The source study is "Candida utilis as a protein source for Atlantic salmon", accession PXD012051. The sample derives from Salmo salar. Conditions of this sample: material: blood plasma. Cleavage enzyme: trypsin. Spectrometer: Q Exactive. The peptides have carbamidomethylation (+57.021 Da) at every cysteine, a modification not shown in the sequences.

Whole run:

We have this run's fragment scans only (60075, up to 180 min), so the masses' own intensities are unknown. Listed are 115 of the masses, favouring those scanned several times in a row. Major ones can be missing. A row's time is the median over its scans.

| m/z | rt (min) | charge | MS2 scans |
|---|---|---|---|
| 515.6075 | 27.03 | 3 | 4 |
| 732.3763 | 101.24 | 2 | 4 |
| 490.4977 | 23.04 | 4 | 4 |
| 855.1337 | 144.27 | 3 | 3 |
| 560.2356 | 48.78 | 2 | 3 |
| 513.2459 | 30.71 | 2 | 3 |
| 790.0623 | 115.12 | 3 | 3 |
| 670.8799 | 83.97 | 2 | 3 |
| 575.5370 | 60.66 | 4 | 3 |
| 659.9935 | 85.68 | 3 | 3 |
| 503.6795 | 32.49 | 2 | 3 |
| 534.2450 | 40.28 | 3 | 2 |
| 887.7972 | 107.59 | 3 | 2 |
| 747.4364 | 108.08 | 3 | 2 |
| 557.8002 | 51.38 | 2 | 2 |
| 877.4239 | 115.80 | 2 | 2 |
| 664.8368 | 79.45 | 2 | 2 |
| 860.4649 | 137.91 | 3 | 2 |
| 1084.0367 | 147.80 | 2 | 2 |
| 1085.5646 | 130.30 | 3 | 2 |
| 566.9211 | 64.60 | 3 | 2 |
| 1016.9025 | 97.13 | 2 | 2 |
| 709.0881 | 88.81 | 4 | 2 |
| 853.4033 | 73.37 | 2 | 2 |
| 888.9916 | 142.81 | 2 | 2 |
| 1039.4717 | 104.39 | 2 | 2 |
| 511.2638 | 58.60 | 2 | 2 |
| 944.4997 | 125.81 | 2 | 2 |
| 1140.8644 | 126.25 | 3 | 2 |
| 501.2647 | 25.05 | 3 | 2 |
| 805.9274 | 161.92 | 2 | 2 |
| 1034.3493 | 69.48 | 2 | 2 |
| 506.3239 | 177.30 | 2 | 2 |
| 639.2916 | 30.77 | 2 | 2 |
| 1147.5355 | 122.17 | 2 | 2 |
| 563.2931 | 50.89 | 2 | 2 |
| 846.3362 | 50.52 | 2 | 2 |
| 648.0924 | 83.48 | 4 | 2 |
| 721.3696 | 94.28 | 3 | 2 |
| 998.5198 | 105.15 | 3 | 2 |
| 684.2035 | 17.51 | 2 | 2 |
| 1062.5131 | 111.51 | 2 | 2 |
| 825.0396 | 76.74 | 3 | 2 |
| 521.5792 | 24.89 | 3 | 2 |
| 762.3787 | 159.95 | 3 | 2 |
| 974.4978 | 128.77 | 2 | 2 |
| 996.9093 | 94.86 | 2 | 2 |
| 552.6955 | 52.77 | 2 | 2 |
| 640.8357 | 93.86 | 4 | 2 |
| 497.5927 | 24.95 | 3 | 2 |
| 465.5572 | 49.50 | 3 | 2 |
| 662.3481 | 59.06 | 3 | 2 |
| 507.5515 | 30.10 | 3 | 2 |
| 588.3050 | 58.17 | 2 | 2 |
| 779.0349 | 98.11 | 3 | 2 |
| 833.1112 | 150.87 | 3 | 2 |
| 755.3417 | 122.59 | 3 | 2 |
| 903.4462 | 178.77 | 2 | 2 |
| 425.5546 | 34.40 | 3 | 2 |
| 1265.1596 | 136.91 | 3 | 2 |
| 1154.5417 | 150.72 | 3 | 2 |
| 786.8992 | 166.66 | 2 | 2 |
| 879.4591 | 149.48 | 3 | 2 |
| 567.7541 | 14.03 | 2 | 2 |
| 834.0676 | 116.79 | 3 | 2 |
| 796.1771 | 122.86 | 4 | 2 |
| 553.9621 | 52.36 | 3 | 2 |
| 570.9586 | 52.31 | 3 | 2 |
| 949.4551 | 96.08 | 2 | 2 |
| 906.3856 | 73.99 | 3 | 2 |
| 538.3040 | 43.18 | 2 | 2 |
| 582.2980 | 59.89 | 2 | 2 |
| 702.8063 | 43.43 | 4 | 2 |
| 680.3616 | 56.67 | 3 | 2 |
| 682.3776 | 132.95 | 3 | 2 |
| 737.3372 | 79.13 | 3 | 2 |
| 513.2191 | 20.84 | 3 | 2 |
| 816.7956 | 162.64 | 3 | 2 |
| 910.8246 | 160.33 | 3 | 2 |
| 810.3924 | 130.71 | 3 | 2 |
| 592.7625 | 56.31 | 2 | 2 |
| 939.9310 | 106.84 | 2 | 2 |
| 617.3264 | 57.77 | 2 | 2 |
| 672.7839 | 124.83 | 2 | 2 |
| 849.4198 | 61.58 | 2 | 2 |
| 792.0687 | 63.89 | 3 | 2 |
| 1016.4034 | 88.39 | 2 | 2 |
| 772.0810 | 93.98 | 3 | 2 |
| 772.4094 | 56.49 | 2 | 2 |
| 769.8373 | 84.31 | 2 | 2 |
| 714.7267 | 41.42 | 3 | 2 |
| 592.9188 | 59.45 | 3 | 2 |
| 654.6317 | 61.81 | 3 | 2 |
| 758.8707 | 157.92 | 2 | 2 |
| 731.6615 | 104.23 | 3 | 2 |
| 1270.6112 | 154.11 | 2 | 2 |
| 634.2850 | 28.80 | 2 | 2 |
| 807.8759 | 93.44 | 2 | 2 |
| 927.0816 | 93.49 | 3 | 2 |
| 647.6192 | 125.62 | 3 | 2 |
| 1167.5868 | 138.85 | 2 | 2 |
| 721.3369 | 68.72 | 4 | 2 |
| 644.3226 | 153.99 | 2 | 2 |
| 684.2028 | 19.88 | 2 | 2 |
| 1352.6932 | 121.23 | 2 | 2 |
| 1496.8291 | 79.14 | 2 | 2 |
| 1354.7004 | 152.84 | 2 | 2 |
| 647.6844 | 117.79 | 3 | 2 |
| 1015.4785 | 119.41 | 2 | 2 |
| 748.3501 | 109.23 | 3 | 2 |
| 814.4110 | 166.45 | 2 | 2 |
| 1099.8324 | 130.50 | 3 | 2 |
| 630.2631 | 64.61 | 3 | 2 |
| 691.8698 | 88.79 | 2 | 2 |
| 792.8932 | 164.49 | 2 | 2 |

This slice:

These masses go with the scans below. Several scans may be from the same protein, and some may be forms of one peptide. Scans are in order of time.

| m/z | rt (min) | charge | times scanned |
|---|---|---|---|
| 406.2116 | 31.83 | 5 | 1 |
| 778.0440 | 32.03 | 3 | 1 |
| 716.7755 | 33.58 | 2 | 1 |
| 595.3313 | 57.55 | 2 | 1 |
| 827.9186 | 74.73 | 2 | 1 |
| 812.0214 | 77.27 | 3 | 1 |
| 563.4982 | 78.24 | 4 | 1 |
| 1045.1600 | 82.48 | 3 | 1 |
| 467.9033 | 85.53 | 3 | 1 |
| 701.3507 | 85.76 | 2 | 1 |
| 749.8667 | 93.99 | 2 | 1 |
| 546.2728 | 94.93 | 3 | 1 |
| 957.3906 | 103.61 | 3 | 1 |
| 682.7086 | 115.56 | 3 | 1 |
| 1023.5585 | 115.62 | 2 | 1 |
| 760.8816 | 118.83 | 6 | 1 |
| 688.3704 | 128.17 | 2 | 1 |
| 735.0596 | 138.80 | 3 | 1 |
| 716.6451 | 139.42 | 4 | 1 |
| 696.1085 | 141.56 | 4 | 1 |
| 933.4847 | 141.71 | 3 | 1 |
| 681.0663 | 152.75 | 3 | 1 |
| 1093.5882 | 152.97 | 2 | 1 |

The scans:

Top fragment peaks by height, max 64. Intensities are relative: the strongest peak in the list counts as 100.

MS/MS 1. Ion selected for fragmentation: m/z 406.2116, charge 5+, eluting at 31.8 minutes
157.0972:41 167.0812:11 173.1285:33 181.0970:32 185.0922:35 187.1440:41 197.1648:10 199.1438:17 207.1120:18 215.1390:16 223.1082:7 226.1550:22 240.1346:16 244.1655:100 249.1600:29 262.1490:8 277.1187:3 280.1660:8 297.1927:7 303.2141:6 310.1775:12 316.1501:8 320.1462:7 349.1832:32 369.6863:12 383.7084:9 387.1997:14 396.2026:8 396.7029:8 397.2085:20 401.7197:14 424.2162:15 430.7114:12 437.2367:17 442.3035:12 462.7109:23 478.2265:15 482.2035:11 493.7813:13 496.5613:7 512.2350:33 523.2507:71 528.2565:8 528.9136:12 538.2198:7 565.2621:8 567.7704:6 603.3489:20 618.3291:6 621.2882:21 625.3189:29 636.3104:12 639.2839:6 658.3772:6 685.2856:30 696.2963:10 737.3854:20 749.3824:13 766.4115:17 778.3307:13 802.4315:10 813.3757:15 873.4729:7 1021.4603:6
Assigned peaks: y_2 +SR 262.1490, y_3 +S 349.1832, y_4 +E 478.2265, y_7 +GNE 778.3307, y_9 +DK 1021.4603, y_10++ +L 567.7704, y_11++ +H 636.3104, y_13+++ +SE 496.5613, y_14+++ +P 528.9136, b_4 442.3035, a_2 173.1285
Peptide: SIKLPSEHLDKGNEESSR via the M+1 peak - 90%
Protein: Venom factor isoform X1 (LOC106592053, A0ABM3DZ83)

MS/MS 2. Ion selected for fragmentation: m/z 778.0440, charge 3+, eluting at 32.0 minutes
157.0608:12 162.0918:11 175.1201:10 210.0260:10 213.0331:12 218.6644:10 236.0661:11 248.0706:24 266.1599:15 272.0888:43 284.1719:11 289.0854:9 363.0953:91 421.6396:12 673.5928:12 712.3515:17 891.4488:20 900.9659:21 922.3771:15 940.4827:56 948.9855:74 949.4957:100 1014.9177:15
Assigned peaks: y_2 +HK 284.1719, y_5 +HYQ 712.3515, y_16++ 948.9855, b_2 +SC 248.0706, b_3 +D 363.0953, y_2-H2O 266.1599, y_15-H2O++ 891.4488, y_16-NH3++ 940.4827, y_16++ iso1 949.4957
Peptide: SCDAPPQVNHATIVQHYQHK via the M+2 peak - 80%; else SCDAPPQVN[Deamidated]HATIVQHYQHK via the M+1 peak - 5%
Protein: Complement factor H (LOC106599177, A0A1S3R0V0)

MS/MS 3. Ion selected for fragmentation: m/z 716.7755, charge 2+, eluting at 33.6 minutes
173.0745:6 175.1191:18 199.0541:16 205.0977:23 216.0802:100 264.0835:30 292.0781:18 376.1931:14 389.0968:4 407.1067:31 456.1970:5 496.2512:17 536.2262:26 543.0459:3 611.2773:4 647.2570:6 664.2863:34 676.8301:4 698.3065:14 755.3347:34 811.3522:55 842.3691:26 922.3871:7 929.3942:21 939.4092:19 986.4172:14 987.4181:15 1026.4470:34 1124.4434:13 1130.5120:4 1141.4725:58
Assigned peaks: y_1 +R 175.1191, y_3 +SN 376.1931, y_4 +C 536.2262, y_5 +Q 664.2863, y_6 +F 811.3522, y_7 +Q 939.4092, y_8 +S 1026.4470, y_9 +D 1141.4725, b_2 +CM 292.0781, b_3 +D 407.1067, y_5-NH3 647.2570, y_7-NH3 922.3871, y_9-NH3 1124.4434, b_3-H2O 389.0968, a_2 264.0835
Peptide: CMDSQFQCSNR - 99%
Protein: Complement factor H (LOC106599177, A0A1S3R0V0)

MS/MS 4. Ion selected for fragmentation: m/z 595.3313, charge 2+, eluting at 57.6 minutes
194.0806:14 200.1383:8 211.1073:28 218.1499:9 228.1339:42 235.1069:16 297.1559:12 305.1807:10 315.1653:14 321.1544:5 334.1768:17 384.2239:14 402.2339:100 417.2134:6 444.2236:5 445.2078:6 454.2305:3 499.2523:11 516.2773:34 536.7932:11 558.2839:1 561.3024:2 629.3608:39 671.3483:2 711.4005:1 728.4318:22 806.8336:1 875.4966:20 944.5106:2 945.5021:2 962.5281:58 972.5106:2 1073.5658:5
Assigned peaks: y_2 +AK 218.1499, y_3 +S 305.1807, y_4 +P 402.2339, y_5 +N 516.2773, y_6 +L 629.3608, y_7 +V 728.4318, y_8 +F 875.4966, y_9 +S 962.5281, b_2 +VQ 228.1339, b_3 +S 315.1653, b_5 +FV 561.3024, b_9 972.5106, y_4-H2O 384.2239, y_5-NH3 499.2523, y_7-NH3 711.4005, y_9-H2O 944.5106, y_9-NH3 945.5021, y_10-NH3 1073.5658, y_10-H2O++ 536.7932, b_2-NH3 211.1073, b_3-H2O 297.1559, b_4-H2O 444.2236, b_4-NH3 445.2078, a_2 200.1383, internal SF 235.1069, internal SFV 334.1768
Peptide: VQSFVLNPSAK - 99%
Protein: Venom factor isoform X1 (LOC106592053, A0ABM3DZ83)

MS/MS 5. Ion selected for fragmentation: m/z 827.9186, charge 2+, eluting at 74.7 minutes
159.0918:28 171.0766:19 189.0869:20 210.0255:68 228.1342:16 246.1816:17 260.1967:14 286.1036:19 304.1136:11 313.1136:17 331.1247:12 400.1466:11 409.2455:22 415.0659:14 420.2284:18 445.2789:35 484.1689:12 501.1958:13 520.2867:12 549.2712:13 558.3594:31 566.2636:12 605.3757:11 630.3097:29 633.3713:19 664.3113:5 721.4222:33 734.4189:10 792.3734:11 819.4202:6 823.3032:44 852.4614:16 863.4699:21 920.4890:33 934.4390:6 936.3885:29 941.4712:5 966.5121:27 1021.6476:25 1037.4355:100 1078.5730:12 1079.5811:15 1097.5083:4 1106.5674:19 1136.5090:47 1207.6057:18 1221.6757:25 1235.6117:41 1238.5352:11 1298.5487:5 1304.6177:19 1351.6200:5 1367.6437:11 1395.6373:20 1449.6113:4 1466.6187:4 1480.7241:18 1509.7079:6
Assigned peaks: y_2 +IK 260.1967, y_3 +C 420.2284, y_4 +E 549.2712, y_6 +GW 792.3734, b_4 520.2867, b_5 +I 633.3713, b_6 +T 734.4189, b_7 +E 863.4699, b_8 +G 920.4890, b_9 +W 1106.5674, b_10 +E 1235.6117, b_11 +C 1395.6373, y_12-H2O 1480.7241, a_5 605.3757, a_9 1078.5730, a_10 1207.6057, a_11 1367.6437, W immonium 159.0918, a_9 iso1 1079.5811
Peptide: RSLYITEGWECIK - 99%
Protein: Venom factor isoform X1 (LOC106592053, A0ABM3DZ83)

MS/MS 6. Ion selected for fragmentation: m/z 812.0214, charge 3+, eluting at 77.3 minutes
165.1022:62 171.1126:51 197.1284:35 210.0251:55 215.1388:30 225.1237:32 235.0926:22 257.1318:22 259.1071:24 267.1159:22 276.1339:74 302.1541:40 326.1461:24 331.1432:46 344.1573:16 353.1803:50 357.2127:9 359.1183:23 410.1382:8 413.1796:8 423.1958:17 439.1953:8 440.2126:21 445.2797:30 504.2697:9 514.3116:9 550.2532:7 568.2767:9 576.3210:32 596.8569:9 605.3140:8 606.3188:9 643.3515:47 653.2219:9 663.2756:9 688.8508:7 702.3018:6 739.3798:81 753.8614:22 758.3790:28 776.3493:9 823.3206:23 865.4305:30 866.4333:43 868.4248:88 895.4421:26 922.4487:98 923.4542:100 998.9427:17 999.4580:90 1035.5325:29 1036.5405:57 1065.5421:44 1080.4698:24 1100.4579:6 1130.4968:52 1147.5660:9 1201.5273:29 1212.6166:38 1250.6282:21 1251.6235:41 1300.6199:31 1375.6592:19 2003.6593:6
Assigned peaks: y_4 514.3116, y_5 +E 643.3515, y_6 +D 758.3790, y_7 +H 895.4421, y_9 +GL 1065.5421, y_10 +F 1212.6166, y_11 +Y 1375.6592, y_12++ +M 753.8614, b_2 +FQ 276.1339, b_3 +Y 439.1953, b_2-NH3 259.1071
Peptide: FQYMDQDMYFGLHDERNPK - 99%
Protein: Venom factor isoform X1 (LOC106592053, A0ABM3DZ83)

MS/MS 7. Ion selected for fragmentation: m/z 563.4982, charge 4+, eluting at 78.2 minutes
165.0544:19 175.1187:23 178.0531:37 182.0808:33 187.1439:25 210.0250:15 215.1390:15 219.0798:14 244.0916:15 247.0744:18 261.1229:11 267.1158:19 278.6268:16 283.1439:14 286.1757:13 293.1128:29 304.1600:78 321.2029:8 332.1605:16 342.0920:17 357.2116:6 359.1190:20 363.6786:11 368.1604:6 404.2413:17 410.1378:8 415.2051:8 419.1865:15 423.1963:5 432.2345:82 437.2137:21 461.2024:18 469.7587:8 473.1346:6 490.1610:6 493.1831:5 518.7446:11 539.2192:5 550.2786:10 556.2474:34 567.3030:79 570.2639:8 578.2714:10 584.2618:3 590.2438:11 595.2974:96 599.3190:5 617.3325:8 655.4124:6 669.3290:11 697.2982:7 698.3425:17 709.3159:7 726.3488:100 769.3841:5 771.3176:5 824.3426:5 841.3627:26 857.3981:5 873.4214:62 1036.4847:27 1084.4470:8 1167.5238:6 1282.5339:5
Assigned peaks: y_1 +R 175.1187, y_2 +E 304.1600, y_3 +D 419.1865, y_4 +H 556.2474, y_4++ 278.6268, y_5 +L 669.3290, y_7 +FG 873.4214, y_7++ 437.2137, y_8 +Y 1036.4847, y_8++ 518.7446, y_9 +M 1167.5238, y_9++ 584.2618, y_10 +D 1282.5339, b_3 +RFQ 432.2345, b_4 +Y 595.2974, b_5++ +M 363.6786, b_6 +D 841.3627, b_8 +QD 1084.4470, y_4-NH3 539.2192, y_11-NH3++ 697.2982, b_3-NH3 415.2051, b_4-NH3 578.2714, b_5-NH3 709.3159, b_6-NH3 824.3426, a_3 404.2413, a_4 567.3030, internal MD-CO 219.0798, internal DQ 244.0916, internal MD 247.0744, internal DQD 359.1190, internal YFG 368.1604, internal YMD 410.1378, internal GLHD 423.1963, internal MDQD 490.1610
Peptide: RFQYMDQDMYFGLHDER - 99%
Protein: Venom factor isoform X1 (LOC106592053, A0ABM3DZ83)

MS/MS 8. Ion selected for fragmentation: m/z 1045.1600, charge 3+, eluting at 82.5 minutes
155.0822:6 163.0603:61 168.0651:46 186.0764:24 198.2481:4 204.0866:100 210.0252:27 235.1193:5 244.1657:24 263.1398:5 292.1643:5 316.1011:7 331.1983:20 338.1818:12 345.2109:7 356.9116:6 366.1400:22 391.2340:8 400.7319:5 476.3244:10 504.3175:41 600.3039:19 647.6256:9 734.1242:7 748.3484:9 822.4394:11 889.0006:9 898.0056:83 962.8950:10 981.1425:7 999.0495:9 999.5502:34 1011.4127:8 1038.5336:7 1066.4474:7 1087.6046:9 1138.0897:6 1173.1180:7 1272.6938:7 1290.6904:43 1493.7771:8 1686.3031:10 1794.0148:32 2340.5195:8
Assigned peaks: y_2 +PK 244.1657, y_3 +T 345.2109, y_10 1087.6046, b_2 +KY 292.1643, b_3 +V 391.2340, b_4 +L 504.3175, a_4 476.3244, ox HexNAc-2H2O 168.0651, ox HexNAc-H2O 186.0764, ox HexNAc 204.0866, ox HexHexNAc 366.1400, Y2++ 999.0495, Y1 1794.0148, internal YV 263.1398, Y2++ iso1 999.5502
Peptide: KYVLPAFN[Glycan:HexNAc2Hex7]VTLTPK via the M+2 peak - 90%
Protein: Venom factor isoform X1 (LOC106592053, A0ABM3DZ83)

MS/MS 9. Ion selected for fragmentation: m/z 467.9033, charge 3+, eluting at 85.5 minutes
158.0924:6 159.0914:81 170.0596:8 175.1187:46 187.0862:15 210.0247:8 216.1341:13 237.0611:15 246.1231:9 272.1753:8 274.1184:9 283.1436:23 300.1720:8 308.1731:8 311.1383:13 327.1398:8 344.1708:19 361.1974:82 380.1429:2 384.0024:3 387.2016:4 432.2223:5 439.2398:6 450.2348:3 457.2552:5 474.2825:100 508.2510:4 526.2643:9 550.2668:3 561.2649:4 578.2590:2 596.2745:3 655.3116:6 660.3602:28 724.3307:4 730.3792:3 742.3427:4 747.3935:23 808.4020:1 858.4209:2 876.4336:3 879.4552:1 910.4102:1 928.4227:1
Assigned peaks: y_1 +R 175.1187, y_2 +W 361.1974, y_3 +L 474.2825, y_4 +W 660.3602, y_5 +S 747.3935, y_6 +E 876.4336, b_2 +SK 216.1341, b_4 +FY 526.2643, b_5 +E 655.3116, b_6 +S 742.3427, b_7 +W 928.4227, y_1-NH3 158.0924, y_2-NH3 344.1708, y_3-NH3 457.2552, y_6-H2O 858.4209, b_4-H2O 508.2510, b_6-H2O 724.3307, b_7-H2O 910.4102, internal SW-CO 246.1231, internal WL-CO 272.1753, internal SW 274.1184, internal FY-CO 283.1436, internal WL 300.1720, internal FY 311.1383, internal YES 380.1429, internal SWL 387.2016, W immonium 159.0914
Peptide: SKFYESWLWR - 99%
Protein: Venom factor isoform X1 (LOC106592053, A0ABM3DZ83)

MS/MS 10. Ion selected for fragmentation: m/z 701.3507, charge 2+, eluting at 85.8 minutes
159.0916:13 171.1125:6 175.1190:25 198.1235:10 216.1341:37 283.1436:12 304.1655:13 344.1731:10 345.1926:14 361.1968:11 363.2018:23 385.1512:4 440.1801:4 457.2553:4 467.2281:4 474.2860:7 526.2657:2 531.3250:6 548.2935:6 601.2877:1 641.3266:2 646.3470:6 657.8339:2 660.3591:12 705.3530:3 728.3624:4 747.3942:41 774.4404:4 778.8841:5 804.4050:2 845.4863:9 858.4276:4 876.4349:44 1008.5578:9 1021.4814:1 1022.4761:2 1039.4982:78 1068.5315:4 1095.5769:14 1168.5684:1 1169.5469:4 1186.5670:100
Same neutral mass as scan 9, in a different charge state and at about the same time. Recurring here: scan 9's b_2, b_4, y_1, y_2, y_3, y_4, y_5 and y_6.
Assigned peaks: y_1 +R 175.1190, y_2 +W 361.1968, y_3 +L 474.2860, y_4 +W 660.3591, y_5 +S 747.3942, y_6 +E 876.4349, y_7 +Y 1039.4982, y_8 +F 1186.5670, y_9++ +K 657.8339, b_2 +SK 216.1341, b_3 +F 363.2018, b_4 +Y 526.2657, y_2-NH3 344.1731, y_3-NH3 457.2553, y_6-H2O 858.4276, y_7-H2O 1021.4814, y_7-NH3 1022.4761, y_8-NH3 1169.5469, b_2-H2O 198.1235, b_3-H2O 345.1926, internal FYE 440.1801, W immonium 159.0916
Peptide: SKFYESWLWR - 99%
Protein: Venom factor isoform X1 (LOC106592053, A0ABM3DZ83)

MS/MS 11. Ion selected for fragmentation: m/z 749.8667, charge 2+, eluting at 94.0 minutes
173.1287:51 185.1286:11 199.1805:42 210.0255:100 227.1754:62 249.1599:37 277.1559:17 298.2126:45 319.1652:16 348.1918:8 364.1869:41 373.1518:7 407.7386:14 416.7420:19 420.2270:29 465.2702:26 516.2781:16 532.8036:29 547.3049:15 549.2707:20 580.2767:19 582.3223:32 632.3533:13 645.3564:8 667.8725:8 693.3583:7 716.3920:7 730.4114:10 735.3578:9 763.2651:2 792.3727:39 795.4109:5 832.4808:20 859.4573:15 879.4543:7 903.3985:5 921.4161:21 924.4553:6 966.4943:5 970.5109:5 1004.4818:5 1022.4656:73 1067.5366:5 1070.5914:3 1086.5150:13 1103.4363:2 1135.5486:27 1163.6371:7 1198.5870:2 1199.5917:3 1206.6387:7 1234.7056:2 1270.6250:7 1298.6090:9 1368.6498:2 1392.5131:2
Against scan 5, the neutral mass is about 156.10 Da lighter. Recurring here: that scan's y_3, y_4 and y_6. Moved by the same mass: that scan's b_4 to 364.1869 (b_3 here).
Assigned peaks: y_3 +CIK 420.2270, y_4 +E 549.2707, y_5 +W 735.3578, y_6 +G 792.3727, y_7 +E 921.4161, y_8 +T 1022.4656, y_9 +I 1135.5486, y_10 +Y 1298.6090, b_3 +SLY 364.1869, y_7-H2O 903.3985, a_2 173.1287, internal EGW 373.1518
Peptide: SLYITEGWECIK - 99%
Protein: Venom factor isoform X1 (LOC106592053, A0ABM3DZ83)
Probable co-eluting peptide: LLALYETISQAM[Oxidation]K/2 at m/z 748.91, with b_2 227.1754, b_3 298.2126, y_5 580.2767, y_6 693.3583, y_9 1086.5150

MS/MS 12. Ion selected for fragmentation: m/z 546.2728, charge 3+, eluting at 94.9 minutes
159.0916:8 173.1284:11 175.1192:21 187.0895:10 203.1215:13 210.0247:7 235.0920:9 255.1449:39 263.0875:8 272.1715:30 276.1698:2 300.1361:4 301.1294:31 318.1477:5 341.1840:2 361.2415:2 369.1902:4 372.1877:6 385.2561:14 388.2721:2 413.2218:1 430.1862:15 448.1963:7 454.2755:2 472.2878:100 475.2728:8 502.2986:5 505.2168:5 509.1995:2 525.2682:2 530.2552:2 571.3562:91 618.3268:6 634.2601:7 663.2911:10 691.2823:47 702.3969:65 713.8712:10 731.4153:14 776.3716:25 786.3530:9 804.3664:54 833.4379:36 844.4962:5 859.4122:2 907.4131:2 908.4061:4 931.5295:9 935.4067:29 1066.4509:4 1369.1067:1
Assigned peaks: y_1 +R 175.1192, y_2 +P 272.1715, y_3 +I 385.2561, y_4 +S 472.2878, y_5 +V 571.3562, y_6 +M 702.3969, y_7 +M 833.4379, b_2 +HY 301.1294, b_3 +F 448.1963, b_4 +G 505.2168, b_5 +E 634.2601, b_6 +G 691.2823, b_7 +I 804.3664, b_8 +M 935.4067, b_9 +M 1066.4509, y_2-NH3 255.1449, y_4-H2O 454.2755, b_3-H2O 430.1862, b_7-H2O 786.3530, a_6 663.2911, a_7 776.3716, a_8 907.4131, internal MM-CO 235.0920, internal MM 263.0875, internal MVS-H2O 300.1361, internal MVS 318.1477
Peptide: HYFGEGIMMVSIPR - 99%
Protein: a variant or close relative of Venom factor isoform X1 (LOC106592053, A0ABM3DZ83)

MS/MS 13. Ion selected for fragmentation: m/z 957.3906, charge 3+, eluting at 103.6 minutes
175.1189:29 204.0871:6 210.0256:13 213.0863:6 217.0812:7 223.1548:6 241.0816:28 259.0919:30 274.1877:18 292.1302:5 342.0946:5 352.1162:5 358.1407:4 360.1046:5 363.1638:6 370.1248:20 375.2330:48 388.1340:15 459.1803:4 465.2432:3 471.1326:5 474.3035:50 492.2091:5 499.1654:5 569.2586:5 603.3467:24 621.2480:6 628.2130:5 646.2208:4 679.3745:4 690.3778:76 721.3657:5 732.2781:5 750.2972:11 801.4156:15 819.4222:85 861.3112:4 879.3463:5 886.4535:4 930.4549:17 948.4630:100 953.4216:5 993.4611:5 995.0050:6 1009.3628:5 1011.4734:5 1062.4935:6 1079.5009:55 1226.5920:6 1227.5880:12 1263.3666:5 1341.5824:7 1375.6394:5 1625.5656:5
Assigned peaks: y_1 +R 175.1189, y_2 +V 274.1877, y_3 +T 375.2330, y_4 +V 474.3035, y_5 +E 603.3467, y_6 +S 690.3778, y_7 +E 819.4222, y_8 +E 948.4630, b_3 +GSF 292.1302, b_4 +A 363.1638, b_5 +E 492.2091, b_6 +E 621.2480, b_7 +E 750.2972, b_14 1625.5656, y_7-H2O 801.4156, y_8-H2O 930.4549, b_7-H2O 732.2781, internal ES 217.0812, internal EE-H2O 241.0816, internal EE 259.0919, internal EDD-H2O 342.0946, internal EDD 360.1046, internal EEE-H2O 370.1248, internal EEE 388.1340
Peptide: GSFAEEEEEEEEDDFM[Oxidation]EESEVTVR via the M+3 peak - 90%
Protein: Venom factor isoform X1 (LOC106592053, A0ABM3DZ83)

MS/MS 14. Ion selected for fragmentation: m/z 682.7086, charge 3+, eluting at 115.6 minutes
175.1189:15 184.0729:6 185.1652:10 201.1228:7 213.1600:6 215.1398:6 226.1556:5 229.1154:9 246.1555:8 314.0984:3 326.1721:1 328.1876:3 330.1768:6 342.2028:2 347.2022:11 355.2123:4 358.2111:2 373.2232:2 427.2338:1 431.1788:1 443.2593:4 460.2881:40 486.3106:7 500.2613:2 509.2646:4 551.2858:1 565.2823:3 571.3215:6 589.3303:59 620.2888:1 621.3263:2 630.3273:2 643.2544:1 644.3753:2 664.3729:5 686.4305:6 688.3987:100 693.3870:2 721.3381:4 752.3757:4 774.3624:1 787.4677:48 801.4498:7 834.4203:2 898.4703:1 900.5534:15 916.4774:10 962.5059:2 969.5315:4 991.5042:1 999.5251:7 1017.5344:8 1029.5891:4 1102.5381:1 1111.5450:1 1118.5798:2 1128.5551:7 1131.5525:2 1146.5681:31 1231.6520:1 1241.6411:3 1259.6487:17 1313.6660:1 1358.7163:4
Assigned peaks: y_1 +R 175.1189, y_2 +A 246.1555, y_3 +T 347.2022, y_4 +I 460.2881, y_5 +E 589.3303, y_6 +V 688.3987, y_7 +V 787.4677, y_8 +L 900.5534, y_9 +E 1029.5891, b_2 +KP 226.1556, b_3 +F 373.2232, b_4 +L 486.3106, b_6 +SL 686.4305, b_7 +D 801.4498, b_8 +D 916.4774, b_9 +T 1017.5344, b_9++ 509.2646, b_10 +E 1146.5681, b_11 +L 1259.6487, b_11++ 630.3273, b_12 +V 1358.7163, y_3-NH3 330.1768, y_4-NH3 443.2593, y_5-H2O 571.3215, b_3-H2O 355.2123, b_8-H2O 898.4703, b_9-H2O 999.5251, b_9-H2O++ 500.2613, b_10-H2O 1128.5551, b_10-NH3++ 565.2823, b_11-H2O 1241.6411, b_11-H2O++ 621.3263, a_10 1118.5798, a_11 1231.6520, internal LV-CO 185.1652, internal LS 201.1228, internal LV 213.1600, internal IT 215.1398, internal VVE 328.1876, internal ELV 342.2028, internal PFL 358.2111, internal SLDD 431.1788
Peptide: KPFLSLDDTELVVEITAR - 99%
Protein: Venom factor isoform X1 (LOC106592053, A0ABM3DZ83)

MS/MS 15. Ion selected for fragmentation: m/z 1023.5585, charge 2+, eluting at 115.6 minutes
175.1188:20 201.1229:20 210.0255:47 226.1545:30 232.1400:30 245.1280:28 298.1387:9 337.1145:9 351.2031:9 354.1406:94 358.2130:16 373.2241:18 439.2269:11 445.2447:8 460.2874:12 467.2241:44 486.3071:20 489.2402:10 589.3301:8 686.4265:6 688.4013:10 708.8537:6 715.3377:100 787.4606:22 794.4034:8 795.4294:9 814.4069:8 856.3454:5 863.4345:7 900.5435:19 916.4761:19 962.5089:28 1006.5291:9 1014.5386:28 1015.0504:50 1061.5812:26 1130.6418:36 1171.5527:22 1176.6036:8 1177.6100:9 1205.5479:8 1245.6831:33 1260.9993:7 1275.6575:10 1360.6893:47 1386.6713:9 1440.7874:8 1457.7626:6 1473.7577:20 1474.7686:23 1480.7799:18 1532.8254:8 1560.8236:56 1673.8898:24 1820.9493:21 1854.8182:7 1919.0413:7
The same neutral mass as scan 14, at another charge and at about the same time. Recurring here: scan 14's b_6, b_8, y_1, y_4, y_5, y_6, y_7 and y_8.
Assigned peaks: y_1 +R 175.1188, y_4 +ITA 460.2874, y_5 +E 589.3301, y_6 +V 688.4013, y_7 +V 787.4606, y_8 +L 900.5435, y_10 +TE 1130.6418, y_11 +D 1245.6831, y_12 +D 1360.6893, y_13 +L 1473.7577, y_14 +S 1560.8236, y_15 +L 1673.8898, y_16 +F 1820.9493, b_2 +KP 226.1545, b_3 +F 373.2241, b_4 +L 486.3071, b_6 +SL 686.4265, b_8 +DD 916.4761, b_13 1457.7626, b_13-NH3 1440.7874, p-H2O++ 1014.5386, p-NH3++ 1015.0504, internal LS 201.1229, internal PF 245.1280, internal PFL 358.2130, internal PFLS 445.2447, y_13 iso1 1474.7686
Peptide: KPFLSLDDTELVVEITAR - 95%
Protein: Venom factor isoform X1 (LOC106592053, A0ABM3DZ83)

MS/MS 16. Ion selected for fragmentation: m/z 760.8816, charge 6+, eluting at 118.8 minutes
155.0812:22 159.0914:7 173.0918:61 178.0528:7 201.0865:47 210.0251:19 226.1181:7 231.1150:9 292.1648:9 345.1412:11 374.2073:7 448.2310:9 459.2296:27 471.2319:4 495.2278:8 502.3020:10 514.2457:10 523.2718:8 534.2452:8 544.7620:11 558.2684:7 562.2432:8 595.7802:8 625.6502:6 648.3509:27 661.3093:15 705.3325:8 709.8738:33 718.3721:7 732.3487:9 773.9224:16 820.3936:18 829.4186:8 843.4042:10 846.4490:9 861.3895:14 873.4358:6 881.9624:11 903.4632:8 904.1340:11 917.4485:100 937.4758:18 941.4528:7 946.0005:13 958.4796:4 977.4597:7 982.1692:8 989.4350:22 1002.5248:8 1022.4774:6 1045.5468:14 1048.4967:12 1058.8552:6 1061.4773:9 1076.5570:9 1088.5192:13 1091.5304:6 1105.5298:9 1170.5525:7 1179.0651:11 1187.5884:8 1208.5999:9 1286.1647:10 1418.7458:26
Assigned peaks: y_3 +LCR 448.2310, y_5 +TV 648.3509, y_7 +GD 820.3936, y_8 +P 917.4485, y_8++ 459.2296, y_9 +K 1045.5468, y_9++ 523.2718, y_10 +Y 1208.5999, y_12 +PL 1418.7458, y_12++ 709.8738, y_13++ +K 773.9224, y_15++ +TD 881.9624, y_16++ +Q 946.0005, y_17++ +I 1002.5248, y_22++ 1286.1647, y_23+++ +H 903.4632, b_2 +AE 201.0865, b_8 861.3895, b_10 +AE 1061.4773, y_15-NH3++ 873.4358, y_16-NH3++ 937.4758, a_2 173.0918, internal PG 155.0812, internal VM 231.1150, internal YK 292.1648, internal QTD 345.1412, internal PLY 374.2073, internal YHVA 471.2319, internal IFIQ 502.3020
Peptide: AEFGGYHVAEQVVMVSFHSGYIFIQTDKPLYKPGDTVLCR via the M+1 peak - 85%
Protein: Venom factor isoform X1 (LOC106592053, A0ABM3DZ83)

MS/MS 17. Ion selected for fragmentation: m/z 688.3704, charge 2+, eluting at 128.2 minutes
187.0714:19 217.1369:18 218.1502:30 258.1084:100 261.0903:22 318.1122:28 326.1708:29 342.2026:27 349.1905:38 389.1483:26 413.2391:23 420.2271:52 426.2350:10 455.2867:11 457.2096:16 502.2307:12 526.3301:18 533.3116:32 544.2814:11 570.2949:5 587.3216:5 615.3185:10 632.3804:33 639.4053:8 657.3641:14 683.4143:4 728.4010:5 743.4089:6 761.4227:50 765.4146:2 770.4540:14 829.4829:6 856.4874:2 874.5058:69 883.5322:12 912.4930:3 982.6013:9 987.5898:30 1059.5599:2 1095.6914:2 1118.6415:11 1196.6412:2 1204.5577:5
Assigned peaks: y_2 +AK 218.1502, y_3 +M 349.1905, y_4 +A 420.2271, y_5 +L 533.3116, y_6 +V 632.3804, y_7 +E 761.4227, y_8 +L 874.5058, y_9 +L 987.5898, y_10 +M 1118.6415, b_3 +AGE 258.1084, b_4 +M 389.1483, b_5 +L 502.2307, b_6 +L 615.3185, y_7-H2O 743.4089, a_6 587.3216, internal GE 187.0714, internal EM 261.0903, internal GEM 318.1122, internal LEV 342.2026, internal EVLA 413.2391, internal LLEV 455.2867
Peptide: AGEMLLEVLAMAK - 99%
Protein: Venom factor isoform X1 (LOC106592053, A0ABM3DZ83)

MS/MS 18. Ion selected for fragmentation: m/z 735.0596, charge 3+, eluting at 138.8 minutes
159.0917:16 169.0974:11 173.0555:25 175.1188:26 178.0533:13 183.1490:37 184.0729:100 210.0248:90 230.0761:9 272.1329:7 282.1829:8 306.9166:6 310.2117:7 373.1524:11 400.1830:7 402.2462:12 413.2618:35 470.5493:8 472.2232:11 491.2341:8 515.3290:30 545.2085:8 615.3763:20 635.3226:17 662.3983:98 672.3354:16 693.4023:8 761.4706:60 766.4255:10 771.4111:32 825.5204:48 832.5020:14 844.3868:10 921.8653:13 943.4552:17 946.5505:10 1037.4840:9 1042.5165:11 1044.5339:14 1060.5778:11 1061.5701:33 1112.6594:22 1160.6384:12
Assigned peaks: y_1 +R 175.1188, y_3 +LN 402.2462, y_4 +L 515.3290, y_5 +F 662.3983, y_6 +V 761.4706, y_7 +A 832.5020, y_8 +N 946.5505, y_9 +D 1061.5701, y_10 +V 1160.6384, b_2 +GD 173.0555, b_6 545.2085, b_9 +VSL 844.3868, b_10 +V 943.4552, b_11 +V 1042.5165, y_2-NH3 272.1329, internal PGAM[Oxidation] 373.1524, internal VDNA 400.1830, internal PGAM[Oxidation]V 472.2232
Peptide: GDPGAM[Oxidation]VSLVVVDNAVFLLNR via the M+1 peak - 65%; else GDP[Oxidation]GAMVSLVVVDNAVFLLNR via the M+1 peak - 30%
Protein: Venom factor isoform X1 (LOC106592053, A0ABM3DZ83)

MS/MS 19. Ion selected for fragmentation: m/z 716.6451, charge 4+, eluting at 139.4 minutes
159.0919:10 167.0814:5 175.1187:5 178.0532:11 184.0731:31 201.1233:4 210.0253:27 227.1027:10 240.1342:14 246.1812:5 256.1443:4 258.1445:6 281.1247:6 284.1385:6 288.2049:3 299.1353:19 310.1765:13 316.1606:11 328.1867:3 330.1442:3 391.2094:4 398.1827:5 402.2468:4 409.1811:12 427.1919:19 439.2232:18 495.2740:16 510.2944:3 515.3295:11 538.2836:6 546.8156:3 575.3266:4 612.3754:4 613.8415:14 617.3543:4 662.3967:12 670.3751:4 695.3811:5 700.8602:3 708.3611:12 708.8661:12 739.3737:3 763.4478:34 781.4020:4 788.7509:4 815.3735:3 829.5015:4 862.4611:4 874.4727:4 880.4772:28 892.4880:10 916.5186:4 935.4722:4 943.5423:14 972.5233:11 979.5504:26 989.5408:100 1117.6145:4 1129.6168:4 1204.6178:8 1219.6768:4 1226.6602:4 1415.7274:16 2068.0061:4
Assigned peaks: y_1 +R 175.1187, y_2 +I 288.2049, y_3 +N 402.2468, y_4 +I 515.3295, y_5 +F 662.3967, y_6 +T 763.4478, y_7 +E 892.4880, y_8 +P 989.5408, y_8++ 495.2740, y_9 +Q 1117.6145, y_10 +S 1204.6178, y_12 +PN 1415.7274, y_12++ 708.3611, b_3 +[Gln->pyro-Glu]-QVV 310.1765, b_4 +E 439.2232, b_5 +V 538.2836, b_7 +DK 781.4020, b_7++ 391.2094, b_8 +V 880.4772, b_9 +V 979.5504, b_10++ +L 546.8156, b_11++ +G 575.3266, y_7-H2O 874.4727, y_8-NH3 972.5233, b_8-H2O 862.4611, b_12-NH3 1219.6768, a_5 510.2944, internal SL 201.1233, internal PE 227.1027, internal LGS-H2O 240.1342, internal LGS 258.1445, internal PNS-H2O 281.1247, internal PNS 299.1353, internal VVE 328.1867, internal PNSQ 427.1919, y_12++ iso1 708.8661
Peptide: [Gln->pyro-Glu]-QVVEVDKVVLGSLVPNSQPETFINIR - 99%
Protein: Venom factor isoform X1 (LOC106592053, A0ABM3DZ83)

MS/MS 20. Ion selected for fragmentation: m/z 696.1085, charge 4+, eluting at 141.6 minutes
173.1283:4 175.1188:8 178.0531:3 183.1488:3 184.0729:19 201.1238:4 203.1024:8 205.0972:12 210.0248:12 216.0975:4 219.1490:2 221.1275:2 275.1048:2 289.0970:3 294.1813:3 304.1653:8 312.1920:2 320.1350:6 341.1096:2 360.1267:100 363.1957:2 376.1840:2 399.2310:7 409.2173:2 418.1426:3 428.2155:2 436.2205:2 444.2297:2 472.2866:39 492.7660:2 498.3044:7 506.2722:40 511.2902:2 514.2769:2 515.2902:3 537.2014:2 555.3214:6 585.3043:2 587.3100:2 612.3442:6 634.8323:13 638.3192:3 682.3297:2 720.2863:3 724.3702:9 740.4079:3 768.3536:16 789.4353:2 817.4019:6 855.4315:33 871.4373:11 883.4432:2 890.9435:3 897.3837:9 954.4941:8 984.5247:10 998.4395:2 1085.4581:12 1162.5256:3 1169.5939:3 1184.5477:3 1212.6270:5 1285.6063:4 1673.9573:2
Assigned peaks: y_1 +R 175.1188, y_3 +SF 409.2173, y_4 +P 506.2722, y_6 +MM 768.3536, y_7 +E 897.3837, y_8 +T 998.4395, y_9 +S 1085.4581, y_10 +V 1184.5477, y_11 +T 1285.6063, b_3 +RLE 399.2310, b_4 +V 498.3044, b_5 +G 555.3214, b_6 +G 612.3442, b_7 +Q 740.4079, b_8 +D 855.4315, b_8++ 428.2155, b_9 +V 954.4941, b_11 +TN 1169.5939, b_11++ 585.3043, b_12++ +V 634.8323, b_15-H2O++ 789.4353
Peptide: RLEVGGQDVTNVLLTVSTEMMPSFR via the M+2 peak - 99%
Protein: Venom factor isoform X1 (LOC106592053, A0ABM3DZ83)

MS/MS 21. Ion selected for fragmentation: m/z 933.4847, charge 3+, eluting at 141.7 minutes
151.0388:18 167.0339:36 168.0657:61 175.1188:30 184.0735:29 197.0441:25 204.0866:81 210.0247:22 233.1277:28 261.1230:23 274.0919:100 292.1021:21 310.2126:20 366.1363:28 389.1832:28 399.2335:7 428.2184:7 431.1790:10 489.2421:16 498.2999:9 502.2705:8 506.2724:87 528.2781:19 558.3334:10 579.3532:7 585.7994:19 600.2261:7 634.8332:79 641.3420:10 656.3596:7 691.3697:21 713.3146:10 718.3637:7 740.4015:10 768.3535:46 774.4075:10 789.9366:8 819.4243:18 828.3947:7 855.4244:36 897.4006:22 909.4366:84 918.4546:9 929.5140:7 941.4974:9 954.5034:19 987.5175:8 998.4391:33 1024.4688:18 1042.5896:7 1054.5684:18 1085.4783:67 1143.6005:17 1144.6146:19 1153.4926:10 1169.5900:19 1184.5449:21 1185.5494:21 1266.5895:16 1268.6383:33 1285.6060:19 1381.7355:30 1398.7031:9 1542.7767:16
Assigned peaks: y_1 +R 175.1188, y_4 +PSF 506.2724, b_3 +RLE 399.2335, b_4 +V 498.2999, b_7 +GGQ 740.4015, b_8 +D 855.4244, b_8++ 428.2184, b_9 +V 954.5034, b_10++ +T 528.2781, b_11 +N 1169.5900, b_12 +V 1268.6383, b_12++ 634.8332, b_13 +L 1381.7355, b_13++ 691.3697, y_4-NH3 489.2421, b_15-NH3++ 789.9366
Peptide: RLEVGGQDVTNVLLTVSTEM[Oxidation]MPSFR via the M+3 peak - 55%; else RLEVGGQDVTNVLLTVSTEMM[Oxidation]PSFR via the M+3 peak - 35%
Protein: Venom factor isoform X1 (LOC106592053, A0ABM3DZ83)

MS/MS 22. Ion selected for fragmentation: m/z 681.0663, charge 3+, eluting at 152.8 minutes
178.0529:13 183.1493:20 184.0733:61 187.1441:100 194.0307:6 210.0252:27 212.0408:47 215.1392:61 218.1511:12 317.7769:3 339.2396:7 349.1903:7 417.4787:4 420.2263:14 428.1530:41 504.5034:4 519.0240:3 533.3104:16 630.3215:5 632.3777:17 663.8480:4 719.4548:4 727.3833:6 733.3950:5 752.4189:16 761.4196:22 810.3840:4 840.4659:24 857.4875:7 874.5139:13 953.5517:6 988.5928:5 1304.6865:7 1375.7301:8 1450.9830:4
Compared with scan 17, this peptide measures about 665.45 Da heavier. Shared peaks include that scan's y_2, y_3, y_4, y_5, y_6, y_7 and y_8.
Assigned peaks: y_2 +AK 218.1511, y_3 +M 349.1903, y_4 +A 420.2263, y_5 +L 533.3104, y_6 +V 632.3777, y_7 +E 761.4196, y_8 +L 874.5139, y_12 1304.6865, y_13 +A 1375.7301, y_14++ +K 752.4189, y_16++ +PL 857.4875, b_2 +TI 215.1392, a_2 187.1441, internal PLK 339.2396
Peptide: TIIPLKAGEMLLEVLAMAK - 99%
Protein: Venom factor isoform X1 (LOC106592053, A0ABM3DZ83)

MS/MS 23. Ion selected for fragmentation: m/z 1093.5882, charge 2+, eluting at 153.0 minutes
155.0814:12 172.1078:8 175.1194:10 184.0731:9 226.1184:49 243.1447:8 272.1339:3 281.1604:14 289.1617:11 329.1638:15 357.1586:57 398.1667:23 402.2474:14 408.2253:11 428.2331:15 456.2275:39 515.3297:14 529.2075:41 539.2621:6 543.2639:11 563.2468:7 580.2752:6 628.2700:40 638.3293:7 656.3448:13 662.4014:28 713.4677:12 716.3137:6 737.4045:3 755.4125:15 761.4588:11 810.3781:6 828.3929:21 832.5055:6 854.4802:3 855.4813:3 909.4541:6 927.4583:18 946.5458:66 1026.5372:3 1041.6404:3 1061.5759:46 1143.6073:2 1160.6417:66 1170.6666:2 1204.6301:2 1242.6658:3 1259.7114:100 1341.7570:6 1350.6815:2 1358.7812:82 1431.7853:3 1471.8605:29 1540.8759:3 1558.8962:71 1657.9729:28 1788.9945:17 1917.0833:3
Assigned peaks: y_1 +R 175.1194, y_2 +N 289.1617, y_3 +L 402.2474, y_4 +L 515.3297, y_5 +F 662.4014, y_6 +V 761.4588, y_7 +A 832.5055, y_8 +N 946.5458, y_9 +D 1061.5759, y_10 +V 1160.6417, y_11 +V 1259.7114, y_12 +V 1358.7812, y_13 +L 1471.8605, y_14 +S 1558.8962, y_15 +V 1657.9729, y_16 +M 1788.9945, y_18 +GA 1917.0833, b_5 398.1667, b_6 +M 529.2075, b_7 +V 628.2700, b_9 +SL 828.3929, b_10 +V 927.4583, b_11 +V 1026.5372, y_2-NH3 272.1339, y_10-NH3 1143.6073, y_12-NH3 1341.7570, y_14-H2O 1540.8759, b_9-H2O 810.3781, b_10-H2O 909.4541, internal PG 155.0814, internal PGA 226.1184, internal PGAM 357.1586, internal PGAMV 456.2275, internal PGAMVS 543.2639
Peptide: GDPGAMVSLVVVDNAVFLLNR - 99%
Protein: Venom factor isoform X1 (LOC106592053, A0ABM3DZ83)

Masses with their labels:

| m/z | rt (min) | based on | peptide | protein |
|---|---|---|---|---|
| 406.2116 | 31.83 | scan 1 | SIKLPSEHLDKGNEESSR via the M+1 peak | Venom factor isoform X1 (A0ABM3DZ83) |
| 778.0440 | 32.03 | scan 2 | SCDAPPQVNHATIVQHYQHK via the M+2 peak (uncertain) | Complement factor H (A0A1S3R0V0) |
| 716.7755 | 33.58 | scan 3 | CMDSQFQCSNR | Complement factor H (A0A1S3R0V0) |
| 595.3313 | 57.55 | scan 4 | VQSFVLNPSAK | Venom factor isoform X1 (A0ABM3DZ83) |
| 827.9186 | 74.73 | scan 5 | RSLYITEGWECIK | Venom factor isoform X1 (A0ABM3DZ83) |
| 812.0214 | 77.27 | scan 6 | FQYMDQDMYFGLHDERNPK | Venom factor isoform X1 (A0ABM3DZ83) |
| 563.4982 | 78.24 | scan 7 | RFQYMDQDMYFGLHDER | Venom factor isoform X1 (A0ABM3DZ83) |
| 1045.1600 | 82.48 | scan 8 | KYVLPAFN[Glycan:HexNAc2Hex7]VTLTPK via the M+2 peak | Venom factor isoform X1 (A0ABM3DZ83) |
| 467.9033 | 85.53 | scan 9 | SKFYESWLWR | Venom factor isoform X1 (A0ABM3DZ83) |
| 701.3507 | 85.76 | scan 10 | SKFYESWLWR | Venom factor isoform X1 (A0ABM3DZ83) |
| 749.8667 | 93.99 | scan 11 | SLYITEGWECIK | Venom factor isoform X1 (A0ABM3DZ83) |
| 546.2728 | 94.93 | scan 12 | HYFGEGIMMVSIPR | a variant or close relative of Venom factor isoform X1 (A0ABM3DZ83) |
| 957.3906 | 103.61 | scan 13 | GSFAEEEEEEEEDDFM[Oxidation]EESEVTVR via the M+3 peak | Venom factor isoform X1 (A0ABM3DZ83) |
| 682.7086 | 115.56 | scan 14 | KPFLSLDDTELVVEITAR | Venom factor isoform X1 (A0ABM3DZ83) |
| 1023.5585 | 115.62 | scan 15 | KPFLSLDDTELVVEITAR | Venom factor isoform X1 (A0ABM3DZ83) |
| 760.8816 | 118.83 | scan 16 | AEFGGYHVAEQVVMVSFHSGYIFIQTDKPLYKPGDTVLCR via the M+1 peak | Venom factor isoform X1 (A0ABM3DZ83) |
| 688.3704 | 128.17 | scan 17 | AGEMLLEVLAMAK | Venom factor isoform X1 (A0ABM3DZ83) |
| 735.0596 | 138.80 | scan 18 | GDPGAM[Oxidation]VSLVVVDNAVFLLNR via the M+1 peak (site uncertain) | Venom factor isoform X1 (A0ABM3DZ83) |
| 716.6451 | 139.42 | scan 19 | [Gln->pyro-Glu]-QVVEVDKVVLGSLVPNSQPETFINIR | Venom factor isoform X1 (A0ABM3DZ83) |
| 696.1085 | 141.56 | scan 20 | RLEVGGQDVTNVLLTVSTEMMPSFR via the M+2 peak | Venom factor isoform X1 (A0ABM3DZ83) |
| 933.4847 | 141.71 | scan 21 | RLEVGGQDVTNVLLTVSTEM[Oxidation]MPSFR via the M+3 peak (site uncertain) | Venom factor isoform X1 (A0ABM3DZ83) |
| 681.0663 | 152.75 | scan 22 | TIIPLKAGEMLLEVLAMAK | Venom factor isoform X1 (A0ABM3DZ83) |
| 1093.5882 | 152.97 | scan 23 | GDPGAMVSLVVVDNAVFLLNR | Venom factor isoform X1 (A0ABM3DZ83) |

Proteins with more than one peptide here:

- Scans 1, 4, 5, 6, 7, 8, 9, 10, 11, 12, 13, 14, 15, 16, 17, 18, 19, 20, 21, 22 and 23: 17 peptides of Venom factor isoform X1 (LOC106592053, A0ABM3DZ83) or of its close relatives.
- Scans 2 and 3: 2 peptides of Complement factor H (LOC106599177, A0A1S3R0V0). These scans cover residues 88-107 and 151-161 of its 192 residues.